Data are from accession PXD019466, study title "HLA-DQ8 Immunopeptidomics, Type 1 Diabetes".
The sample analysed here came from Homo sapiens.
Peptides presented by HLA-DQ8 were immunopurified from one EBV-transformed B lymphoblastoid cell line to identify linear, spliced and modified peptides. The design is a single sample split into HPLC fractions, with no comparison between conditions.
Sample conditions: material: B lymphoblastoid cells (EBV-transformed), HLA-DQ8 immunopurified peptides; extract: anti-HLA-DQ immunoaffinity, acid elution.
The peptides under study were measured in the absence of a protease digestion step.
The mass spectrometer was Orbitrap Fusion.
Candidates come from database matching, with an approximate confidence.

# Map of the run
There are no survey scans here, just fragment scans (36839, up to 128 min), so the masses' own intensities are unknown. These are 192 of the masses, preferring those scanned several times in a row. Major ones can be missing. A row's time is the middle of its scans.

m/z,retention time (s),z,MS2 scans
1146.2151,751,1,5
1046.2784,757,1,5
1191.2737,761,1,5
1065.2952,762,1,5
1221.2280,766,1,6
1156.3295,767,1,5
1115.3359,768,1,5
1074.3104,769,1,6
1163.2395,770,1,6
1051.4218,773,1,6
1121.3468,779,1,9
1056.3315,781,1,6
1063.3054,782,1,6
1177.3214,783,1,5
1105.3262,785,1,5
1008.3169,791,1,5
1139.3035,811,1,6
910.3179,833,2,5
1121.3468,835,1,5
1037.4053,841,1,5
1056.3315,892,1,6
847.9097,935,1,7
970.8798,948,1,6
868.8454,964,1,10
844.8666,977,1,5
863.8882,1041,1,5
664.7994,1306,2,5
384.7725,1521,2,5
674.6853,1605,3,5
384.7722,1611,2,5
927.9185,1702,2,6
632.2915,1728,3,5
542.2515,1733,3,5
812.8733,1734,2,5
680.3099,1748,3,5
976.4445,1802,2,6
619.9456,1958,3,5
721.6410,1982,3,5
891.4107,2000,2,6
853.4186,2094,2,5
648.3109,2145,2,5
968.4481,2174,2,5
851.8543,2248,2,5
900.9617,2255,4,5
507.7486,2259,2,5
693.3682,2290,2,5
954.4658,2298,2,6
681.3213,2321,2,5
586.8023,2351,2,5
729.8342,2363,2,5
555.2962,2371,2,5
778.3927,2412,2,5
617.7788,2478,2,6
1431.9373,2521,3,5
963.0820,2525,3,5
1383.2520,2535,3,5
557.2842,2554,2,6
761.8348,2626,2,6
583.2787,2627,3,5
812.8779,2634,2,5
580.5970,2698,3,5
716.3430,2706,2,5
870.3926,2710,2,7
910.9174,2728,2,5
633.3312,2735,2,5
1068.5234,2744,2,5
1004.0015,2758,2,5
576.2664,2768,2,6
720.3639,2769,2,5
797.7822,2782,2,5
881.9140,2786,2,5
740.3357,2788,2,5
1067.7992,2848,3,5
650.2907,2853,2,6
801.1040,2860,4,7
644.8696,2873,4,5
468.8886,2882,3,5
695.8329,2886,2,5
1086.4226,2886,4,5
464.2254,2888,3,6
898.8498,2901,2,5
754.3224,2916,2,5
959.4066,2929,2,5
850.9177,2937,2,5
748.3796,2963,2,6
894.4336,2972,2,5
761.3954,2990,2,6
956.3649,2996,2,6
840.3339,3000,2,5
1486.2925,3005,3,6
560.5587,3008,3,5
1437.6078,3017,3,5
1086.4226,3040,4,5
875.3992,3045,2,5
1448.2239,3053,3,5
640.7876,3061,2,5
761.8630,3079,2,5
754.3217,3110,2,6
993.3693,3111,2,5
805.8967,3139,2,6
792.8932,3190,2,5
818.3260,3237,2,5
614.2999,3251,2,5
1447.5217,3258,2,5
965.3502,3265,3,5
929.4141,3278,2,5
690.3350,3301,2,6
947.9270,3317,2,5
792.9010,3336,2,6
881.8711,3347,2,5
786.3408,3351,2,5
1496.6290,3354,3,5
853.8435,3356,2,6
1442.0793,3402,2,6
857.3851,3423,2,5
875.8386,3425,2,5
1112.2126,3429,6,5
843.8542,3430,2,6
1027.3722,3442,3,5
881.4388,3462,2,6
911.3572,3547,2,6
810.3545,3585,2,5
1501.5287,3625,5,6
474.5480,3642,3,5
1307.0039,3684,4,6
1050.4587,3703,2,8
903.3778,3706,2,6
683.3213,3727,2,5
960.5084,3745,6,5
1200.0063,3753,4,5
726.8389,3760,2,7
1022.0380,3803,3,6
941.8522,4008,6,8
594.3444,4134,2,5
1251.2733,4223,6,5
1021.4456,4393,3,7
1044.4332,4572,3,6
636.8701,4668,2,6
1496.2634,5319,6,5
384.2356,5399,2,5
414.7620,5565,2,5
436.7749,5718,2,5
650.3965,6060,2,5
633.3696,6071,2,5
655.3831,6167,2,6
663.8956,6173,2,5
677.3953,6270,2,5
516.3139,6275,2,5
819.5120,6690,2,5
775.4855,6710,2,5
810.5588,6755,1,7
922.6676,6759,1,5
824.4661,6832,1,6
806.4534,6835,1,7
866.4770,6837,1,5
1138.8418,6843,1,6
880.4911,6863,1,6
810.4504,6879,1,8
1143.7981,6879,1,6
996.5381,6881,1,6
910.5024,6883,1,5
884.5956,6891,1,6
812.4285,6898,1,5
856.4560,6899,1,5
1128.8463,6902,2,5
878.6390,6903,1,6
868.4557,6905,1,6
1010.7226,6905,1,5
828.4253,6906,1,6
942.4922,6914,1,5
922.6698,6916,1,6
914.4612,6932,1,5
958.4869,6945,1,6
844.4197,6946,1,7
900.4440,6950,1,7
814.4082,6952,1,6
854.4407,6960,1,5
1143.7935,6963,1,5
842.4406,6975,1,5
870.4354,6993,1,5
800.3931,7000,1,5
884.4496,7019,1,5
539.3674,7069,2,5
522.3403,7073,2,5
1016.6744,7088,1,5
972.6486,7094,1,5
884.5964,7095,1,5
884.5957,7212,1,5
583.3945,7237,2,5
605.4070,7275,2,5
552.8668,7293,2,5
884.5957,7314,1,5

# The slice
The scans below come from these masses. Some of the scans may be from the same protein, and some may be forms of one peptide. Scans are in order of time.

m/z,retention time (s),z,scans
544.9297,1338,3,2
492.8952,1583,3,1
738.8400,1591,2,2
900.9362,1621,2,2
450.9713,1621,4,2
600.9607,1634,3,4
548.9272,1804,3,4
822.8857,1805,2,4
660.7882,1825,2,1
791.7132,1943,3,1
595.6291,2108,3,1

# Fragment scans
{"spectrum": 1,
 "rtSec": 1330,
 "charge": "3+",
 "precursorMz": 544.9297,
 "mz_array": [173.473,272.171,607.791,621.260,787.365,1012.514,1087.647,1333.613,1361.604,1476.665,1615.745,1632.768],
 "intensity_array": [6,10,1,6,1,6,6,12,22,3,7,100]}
Ranking:
1. RFDSDAASPREEPR	90%
Annotated peaks: 1632.768 -> p, 1361.604 -> b12, 1333.613 -> a12, 272.171 -> y2, 1012.514 -> y9, 621.260 -> b5, 1476.665 -> y13, 607.791 -> y11^2

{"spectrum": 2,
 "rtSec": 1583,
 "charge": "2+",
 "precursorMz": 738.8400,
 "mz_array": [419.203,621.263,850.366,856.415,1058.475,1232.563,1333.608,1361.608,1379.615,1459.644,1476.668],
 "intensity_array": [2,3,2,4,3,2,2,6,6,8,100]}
Compared with scan 1, the neutral mass is about 156.10 Da lighter. The peaks in common include scan 1's b5 and b12. Shifted by that mass: that scan's y9 to 856.415 (y8 here).
Ranking:
1. RFDSDAASPREEP	90%
Annotated peaks: 1476.668 -> p, 1361.608 -> b12, 856.415 -> y8, 621.263 -> b5, 1058.475 -> y10, 1333.608 -> a12, 850.366 -> b8, 419.203 -> b3, 1232.563 -> b11

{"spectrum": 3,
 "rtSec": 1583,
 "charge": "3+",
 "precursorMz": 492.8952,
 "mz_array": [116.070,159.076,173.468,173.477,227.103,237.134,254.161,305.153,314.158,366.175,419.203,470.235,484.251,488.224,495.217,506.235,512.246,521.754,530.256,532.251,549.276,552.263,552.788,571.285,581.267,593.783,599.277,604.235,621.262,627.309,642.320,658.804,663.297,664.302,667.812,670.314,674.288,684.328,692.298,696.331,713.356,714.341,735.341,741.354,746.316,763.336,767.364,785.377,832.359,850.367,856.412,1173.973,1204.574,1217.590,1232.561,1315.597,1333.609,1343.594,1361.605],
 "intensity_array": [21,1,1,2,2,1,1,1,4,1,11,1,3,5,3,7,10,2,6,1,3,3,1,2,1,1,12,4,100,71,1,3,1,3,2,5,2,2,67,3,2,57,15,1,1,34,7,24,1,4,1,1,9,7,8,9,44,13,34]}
Same neutral mass as scan 2, in a different charge state and at about the same time. Shared peaks include that scan's b3, b5, b8, b11, b12 and y8.
Ranking:
1. RFDSDAASPREEP	99%
Annotated peaks: 621.262 -> b5, 627.309 -> y5, 692.298 -> b6, 714.341 -> y6, 1333.609 -> a12, 1361.605 -> b12, 763.336 -> b7, 785.377 -> y7, 116.070 -> y1, 735.341 -> a7, 1343.594 -> b12-H2O, 419.203 -> b3, 512.246 -> y4-H2O, 1204.574 -> a11, 1232.561 -> b11, 767.364 -> y7-H2O, 506.235 -> b4, 530.256 -> y4, 488.224 -> b4-H2O, 604.235 -> b5-NH3, 850.367 -> b8, 314.158 -> y5^2, 696.331 -> y6-H2O, 552.263 -> b10^2, 664.302 -> a6, 227.103 -> y2-H2O, 674.288 -> b6-H2O, 856.412 -> y8, 832.359 -> b8-H2O, 305.153 -> y5-H2O^2, 746.316 -> b7-NH3, 254.161 -> int PR, 159.076 -> int AS, 470.235 -> int SPRE

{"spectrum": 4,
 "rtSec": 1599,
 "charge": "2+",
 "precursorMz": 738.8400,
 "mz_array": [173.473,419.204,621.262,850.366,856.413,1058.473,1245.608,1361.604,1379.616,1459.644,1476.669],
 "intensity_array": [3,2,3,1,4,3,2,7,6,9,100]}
Same precursor as scan 2 and at about the same time. Shared peaks include that scan's b3, b5, b8, b12, y8 and y10.
Ranking:
1. RFDSDAASPREEP	90%
Annotated peaks: 1476.669 -> p, 1361.604 -> b12, 856.413 -> y8, 621.262 -> b5, 1058.473 -> y10, 419.204 -> b3, 850.366 -> b8

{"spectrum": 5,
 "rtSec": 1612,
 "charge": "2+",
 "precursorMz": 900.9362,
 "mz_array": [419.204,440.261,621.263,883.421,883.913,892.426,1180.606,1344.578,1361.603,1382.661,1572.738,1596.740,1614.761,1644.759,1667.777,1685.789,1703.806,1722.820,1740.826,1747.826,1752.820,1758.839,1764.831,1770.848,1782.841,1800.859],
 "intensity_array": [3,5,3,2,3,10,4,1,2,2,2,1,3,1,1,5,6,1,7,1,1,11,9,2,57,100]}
Relative to scan 1, this peptide measures about 168.09 Da heavier. Recurring here: that scan's b5 and b12. Shifted by that mass: scan 1's y2 to 440.261 (y4 here), y9 to 1180.606 (y11 here), y13 to 1644.759 (y15 here).
Ranking:
1. RFDSDAASPREEPRAP	90%
Annotated peaks: 1800.859 -> p, 892.426 -> p-NH3^2, 1685.789 -> b15, 440.261 -> y4, 1180.606 -> y11, 621.263 -> b5, 1614.761 -> b14, 419.204 -> b3, 1382.661 -> y13, 1361.603 -> b12, 1667.777 -> b15-H2O, 1596.740 -> b14-H2O, 1344.578 -> b12-NH3, 1644.759 -> y15

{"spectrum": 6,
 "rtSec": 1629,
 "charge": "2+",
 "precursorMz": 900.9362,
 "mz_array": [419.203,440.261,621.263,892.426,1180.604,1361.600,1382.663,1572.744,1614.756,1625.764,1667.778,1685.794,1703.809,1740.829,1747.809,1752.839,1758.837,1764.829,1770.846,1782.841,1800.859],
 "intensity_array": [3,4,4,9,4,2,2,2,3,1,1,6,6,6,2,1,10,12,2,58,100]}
The same precursor as scan 5 and at about the same time. The peaks in common include scan 5's b3, b5, b12, b14, b15, y4, y11 and y13.
Ranking:
1. RFDSDAASPREEPRAP	90%
Annotated peaks: 1800.859 -> p, 892.426 -> p-NH3^2, 1685.794 -> b15, 440.261 -> y4, 621.263 -> b5, 1180.604 -> y11, 1614.756 -> b14, 419.203 -> b3, 1382.663 -> y13, 1361.600 -> b12, 1667.778 -> b15-H2O

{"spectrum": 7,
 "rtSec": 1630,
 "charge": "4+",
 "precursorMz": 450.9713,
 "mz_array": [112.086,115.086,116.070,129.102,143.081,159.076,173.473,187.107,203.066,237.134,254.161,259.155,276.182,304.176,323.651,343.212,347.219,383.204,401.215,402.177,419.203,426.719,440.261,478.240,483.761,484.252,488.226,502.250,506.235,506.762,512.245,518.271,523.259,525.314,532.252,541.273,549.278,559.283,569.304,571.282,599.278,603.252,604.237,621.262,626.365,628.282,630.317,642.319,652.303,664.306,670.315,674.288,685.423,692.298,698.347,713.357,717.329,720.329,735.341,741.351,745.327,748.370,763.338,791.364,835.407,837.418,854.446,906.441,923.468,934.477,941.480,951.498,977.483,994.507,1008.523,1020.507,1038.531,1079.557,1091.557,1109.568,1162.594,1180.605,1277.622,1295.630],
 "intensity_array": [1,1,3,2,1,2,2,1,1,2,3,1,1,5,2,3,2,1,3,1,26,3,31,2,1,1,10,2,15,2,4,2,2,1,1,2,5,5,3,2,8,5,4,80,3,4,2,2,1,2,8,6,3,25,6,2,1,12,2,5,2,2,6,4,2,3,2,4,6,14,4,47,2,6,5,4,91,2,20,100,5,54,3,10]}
The same neutral mass as scan 5, at another charge and at about the same time. The peaks in common include that scan's b3, b5, y4 and y11.
Ranking:
1. RFDSDAASPREEPRAP	99%
Annotated peaks: 1109.568 -> y10, 1038.531 -> y9, 621.262 -> b5, 1180.605 -> y11, 951.498 -> y8, 440.261 -> y4, 419.203 -> b3, 692.298 -> b6, 1091.557 -> y10-H2O, 506.235 -> b4, 934.477 -> y8-NH3, 488.226 -> b4-H2O, 1295.630 -> y12, 763.338 -> b7, 674.288 -> b6-H2O, 698.347 -> y6, 603.252 -> b5-H2O, 1162.594 -> y11-H2O, 304.176 -> b2, 512.245 -> int PREE, 604.237 -> b5-NH3, 254.161 -> int PR, 343.212 -> y3, 116.070 -> y1, 569.304 -> y5, 1277.622 -> y12-H2O, 837.418 -> y7-NH3, 735.341 -> a7, 664.306 -> a6, 159.076 -> int AS, 745.327 -> b7-H2O, 478.240 -> a4, 854.446 -> y7, 187.107 -> y2, 402.177 -> b3-NH3, 115.086 -> int AA-CO, 383.204 -> int PRE, 276.182 -> a2, 203.066 -> int DS, 112.086 -> Imm-R-NH3, 143.081 -> int AA

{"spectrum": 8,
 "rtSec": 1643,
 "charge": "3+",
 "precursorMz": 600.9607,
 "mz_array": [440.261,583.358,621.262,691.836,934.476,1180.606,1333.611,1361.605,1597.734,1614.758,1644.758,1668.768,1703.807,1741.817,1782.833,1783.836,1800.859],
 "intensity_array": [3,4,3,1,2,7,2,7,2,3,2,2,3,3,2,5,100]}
Same neutral mass as scan 5, at another charge. The peaks in common include scan 5's b5, b12, b14, y4, y11 and y15.
Ranking:
1. RFDSDAASPREEPRAP	90%
Annotated peaks: 1800.859 -> p, 1361.605 -> b12, 1180.606 -> y11, 440.261 -> y4, 1614.758 -> b14, 621.262 -> b5, 934.476 -> y8-NH3, 1644.758 -> y15, 1597.734 -> b14-NH3, 1333.611 -> a12, 1668.768 -> b15-NH3, 691.836 -> y13^2

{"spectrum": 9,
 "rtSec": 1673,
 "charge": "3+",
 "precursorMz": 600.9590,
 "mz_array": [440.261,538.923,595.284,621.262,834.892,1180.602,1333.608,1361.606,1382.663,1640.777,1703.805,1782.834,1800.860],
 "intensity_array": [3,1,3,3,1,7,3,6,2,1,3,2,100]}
The same neutral mass as scan 7, in a different charge state. Shared peaks include scan 7's b5, y4 and y11.
Ranking:
1. RFDSDAASPREEPRAP	60%
Annotated peaks: 1800.860 -> p, 1180.602 -> y11, 1361.606 -> b12, 595.284 -> p-NH3^3, 440.261 -> y4, 621.262 -> b5, 1333.608 -> a12, 1382.663 -> y13, 834.892 -> b15-NH3^2

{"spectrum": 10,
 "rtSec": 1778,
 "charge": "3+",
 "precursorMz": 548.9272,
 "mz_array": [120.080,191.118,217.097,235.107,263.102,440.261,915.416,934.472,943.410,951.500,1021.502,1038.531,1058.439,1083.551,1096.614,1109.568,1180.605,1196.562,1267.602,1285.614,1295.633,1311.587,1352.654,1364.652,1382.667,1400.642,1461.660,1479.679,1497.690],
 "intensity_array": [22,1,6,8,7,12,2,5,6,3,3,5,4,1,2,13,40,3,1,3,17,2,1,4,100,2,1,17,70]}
Relative to scan 7, this peptide measures about 156.10 Da lighter. Shared peaks include that scan's y4, y8, y9, y10, y11 and y12. Shifted by that mass: that scan's b3 to 263.102 (b2 here).
Ranking:
1. FDSDAASPREEPRAP	99%
Annotated peaks: 1382.667 -> y13, 1497.690 -> y14, 1180.605 -> y11, 120.080 -> Imm-F, 1479.679 -> y14-H2O, 1295.633 -> y12, 1109.568 -> y10, 440.261 -> y4, 235.107 -> a2, 263.102 -> b2, 1038.531 -> y9, 934.472 -> y8-NH3, 1364.652 -> y13-H2O, 1021.502 -> y9-NH3, 951.500 -> y8

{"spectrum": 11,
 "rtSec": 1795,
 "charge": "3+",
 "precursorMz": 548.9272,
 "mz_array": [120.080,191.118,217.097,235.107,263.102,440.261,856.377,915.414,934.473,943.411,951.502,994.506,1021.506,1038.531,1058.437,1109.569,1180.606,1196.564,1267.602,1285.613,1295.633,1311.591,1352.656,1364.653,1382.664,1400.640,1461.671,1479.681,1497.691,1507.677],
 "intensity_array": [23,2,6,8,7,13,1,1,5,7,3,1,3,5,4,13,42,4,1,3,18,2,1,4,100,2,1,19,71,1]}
Same precursor as scan 10 and at about the same time. The peaks in common include that scan's y4, y8, y9, y10, y11, y12, y13 and y14.
Ranking:
1. FDSDAASPREEPRAP	99%
Annotated peaks: 1382.664 -> y13, 1497.691 -> y14, 1180.606 -> y11, 120.080 -> Imm-F, 1479.681 -> y14-H2O, 1295.633 -> y12, 1109.569 -> y10, 440.261 -> y4, 235.107 -> a2, 263.102 -> b2, 1038.531 -> y9, 934.473 -> y8-NH3, 1364.653 -> y13-H2O, 1021.506 -> y9-NH3, 951.502 -> y8

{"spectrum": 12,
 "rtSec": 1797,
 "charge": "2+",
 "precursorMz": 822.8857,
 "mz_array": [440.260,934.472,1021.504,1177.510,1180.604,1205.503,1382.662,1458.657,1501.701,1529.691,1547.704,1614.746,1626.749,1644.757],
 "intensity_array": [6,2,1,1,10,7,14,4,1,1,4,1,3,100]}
Same neutral mass as scan 10, at another charge and at about the same time. Shared peaks include scan 10's y4, y11 and y13.
Ranking:
1. FDSDAASPREEPRAP	90%
Annotated peaks: 1644.757 -> p, 1382.662 -> y13, 1180.604 -> y11, 1205.503 -> b11, 440.260 -> y4, 1458.657 -> b13, 934.472 -> y8-NH3, 1501.701 -> a14, 1177.510 -> a11, 1021.504 -> y9-NH3, 1529.691 -> b14

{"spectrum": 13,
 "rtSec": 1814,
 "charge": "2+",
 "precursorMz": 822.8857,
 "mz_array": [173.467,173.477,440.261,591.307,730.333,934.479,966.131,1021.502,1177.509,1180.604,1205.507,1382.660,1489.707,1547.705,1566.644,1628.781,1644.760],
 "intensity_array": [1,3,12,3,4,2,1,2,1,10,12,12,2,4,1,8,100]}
Same precursor as scan 12 and at about the same time. Shared peaks include scan 12's b11, y4, y11 and y13.
Ranking:
1. FDSDAASPREEPRAP	60%
Annotated peaks: 1644.760 -> p, 1205.507 -> b11, 1382.660 -> y13, 440.261 -> y4, 1180.604 -> y11, 1021.502 -> y9-NH3, 934.479 -> y8-NH3, 1177.509 -> a11

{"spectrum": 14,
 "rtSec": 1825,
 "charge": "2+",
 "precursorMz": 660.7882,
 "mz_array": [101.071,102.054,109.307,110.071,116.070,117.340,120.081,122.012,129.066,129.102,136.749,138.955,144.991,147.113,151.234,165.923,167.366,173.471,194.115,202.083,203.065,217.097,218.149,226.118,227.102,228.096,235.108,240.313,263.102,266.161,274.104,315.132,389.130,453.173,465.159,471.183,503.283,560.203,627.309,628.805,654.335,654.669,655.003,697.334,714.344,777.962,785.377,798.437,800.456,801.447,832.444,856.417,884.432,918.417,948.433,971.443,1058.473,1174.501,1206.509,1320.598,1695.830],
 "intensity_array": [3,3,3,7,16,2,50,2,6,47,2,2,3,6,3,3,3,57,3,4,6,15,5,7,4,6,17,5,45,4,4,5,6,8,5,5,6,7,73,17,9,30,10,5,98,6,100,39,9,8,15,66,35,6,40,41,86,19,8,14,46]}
Relative to scan 3, this peptide measures about 156.10 Da lighter. Recurring here: scan 3's y1, y5, y6, y7 and y8. Moved by the same mass: scan 3's b3 to 263.102 (b2 here), b5 to 465.159 (b4 here).
Ranking:
1. FDSDAASPREEP	99%
Annotated peaks: 785.377 -> y7, 714.344 -> y6, 1058.473 -> y10, 627.309 -> y5, 856.417 -> y8, 120.081 -> Imm-F, 263.102 -> b2, 971.443 -> y9, 235.108 -> a2, 116.070 -> y1, 389.130 -> int DSDA, 203.065 -> int DS, 465.159 -> b4, 274.104 -> int SDA, 227.102 -> y2-H2O, 102.054 -> Imm-E

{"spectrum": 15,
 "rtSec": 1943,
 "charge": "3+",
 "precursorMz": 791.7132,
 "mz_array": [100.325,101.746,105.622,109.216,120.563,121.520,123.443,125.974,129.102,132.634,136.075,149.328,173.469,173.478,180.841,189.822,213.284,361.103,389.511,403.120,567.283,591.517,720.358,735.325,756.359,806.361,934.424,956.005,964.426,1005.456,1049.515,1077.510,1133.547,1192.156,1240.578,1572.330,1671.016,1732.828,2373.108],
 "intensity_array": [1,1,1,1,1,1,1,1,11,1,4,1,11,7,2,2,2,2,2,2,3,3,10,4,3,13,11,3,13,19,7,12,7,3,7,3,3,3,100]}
Ranking:
1. YWDRNTQIYKAQAQTDRES	90%
Annotated peaks: 2373.108 -> p, 1005.456 -> y9, 806.361 -> y7, 964.426 -> b7, 1077.510 -> b8, 934.424 -> y8, 720.358 -> b11^2, 1133.547 -> y10, 1049.515 -> a8, 1240.578 -> b9, 136.075 -> Imm-Y, 735.325 -> b5, 567.283 -> y10^2

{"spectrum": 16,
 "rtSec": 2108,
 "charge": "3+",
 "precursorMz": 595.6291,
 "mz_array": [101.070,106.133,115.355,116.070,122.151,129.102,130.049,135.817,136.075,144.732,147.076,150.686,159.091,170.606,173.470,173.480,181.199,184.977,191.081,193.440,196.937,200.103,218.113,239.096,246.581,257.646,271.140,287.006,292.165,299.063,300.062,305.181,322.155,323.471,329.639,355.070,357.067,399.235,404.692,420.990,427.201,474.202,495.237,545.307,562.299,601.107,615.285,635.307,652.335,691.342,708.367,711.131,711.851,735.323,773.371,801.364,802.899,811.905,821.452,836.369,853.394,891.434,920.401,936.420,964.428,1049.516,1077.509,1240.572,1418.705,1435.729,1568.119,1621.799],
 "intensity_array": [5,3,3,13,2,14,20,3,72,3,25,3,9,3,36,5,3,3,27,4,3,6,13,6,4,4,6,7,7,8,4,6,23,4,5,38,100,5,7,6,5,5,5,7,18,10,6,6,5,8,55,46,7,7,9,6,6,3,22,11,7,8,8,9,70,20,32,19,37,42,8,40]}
Against scan 15, the neutral mass is about 588.25 Da lighter. Shared peaks include that scan's b5, b7, b8 and b9. Shifted by that mass: that scan's y7 to 218.113 (y2 here), y10 to 545.307 (y5 here).
Ranking:
1. YWDRNTQIYKAQAQ	99%
Annotated peaks: 136.075 -> Imm-Y, 964.428 -> b7, 708.367 -> y6, 1435.729 -> y12, 1621.799 -> y13, 1418.705 -> y12-NH3, 1077.509 -> b8, 147.076 -> y1, 322.155 -> a2, 821.452 -> y7, 1049.516 -> a8, 130.049 -> y1-NH3, 1240.572 -> b9, 218.113 -> y2, 836.369 -> b6, 159.091 -> Imm-W, 691.342 -> y6-NH3, 292.165 -> int YK, 735.323 -> b5, 545.307 -> y5, 711.851 -> b11-NH3^2, 271.140 -> int AQA, 200.103 -> y2-H2O, 802.899 -> y13-NH3^2, 399.235 -> int KAQA, 652.335 -> y11-NH3^2, 101.070 -> Imm-Q, 474.202 -> b7-NH3^2

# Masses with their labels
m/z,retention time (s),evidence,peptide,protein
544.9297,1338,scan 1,RFDSDAASPREEPR,HLA-B
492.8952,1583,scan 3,RFDSDAASPREEP,HLA-B
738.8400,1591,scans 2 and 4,RFDSDAASPREEP,HLA-B
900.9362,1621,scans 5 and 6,RFDSDAASPREEPRAP,HLA-B
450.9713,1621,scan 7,RFDSDAASPREEPRAP,HLA-B
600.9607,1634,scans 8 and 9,RFDSDAASPREEPRAP,HLA-B
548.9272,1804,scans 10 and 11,FDSDAASPREEPRAP,HLA-B
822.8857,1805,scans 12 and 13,FDSDAASPREEPRAP,HLA-B
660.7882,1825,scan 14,FDSDAASPREEP,HLA-B
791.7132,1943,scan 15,YWDRNTQIYKAQAQTDRES,HLA-B
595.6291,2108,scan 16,YWDRNTQIYKAQAQ,HLA-B

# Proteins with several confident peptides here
- Scans 1, 2, 3, 4, 5, 6, 7, 8, 10, 11, 12, 14, 15 and 16: 7 peptides of HLA class I histocompatibility antigen, B alpha chain (HLA-B, P01889). These scans cover residues 59-74 and 83-101 of its 362 residues. Scans 9 and 13 may belong here too.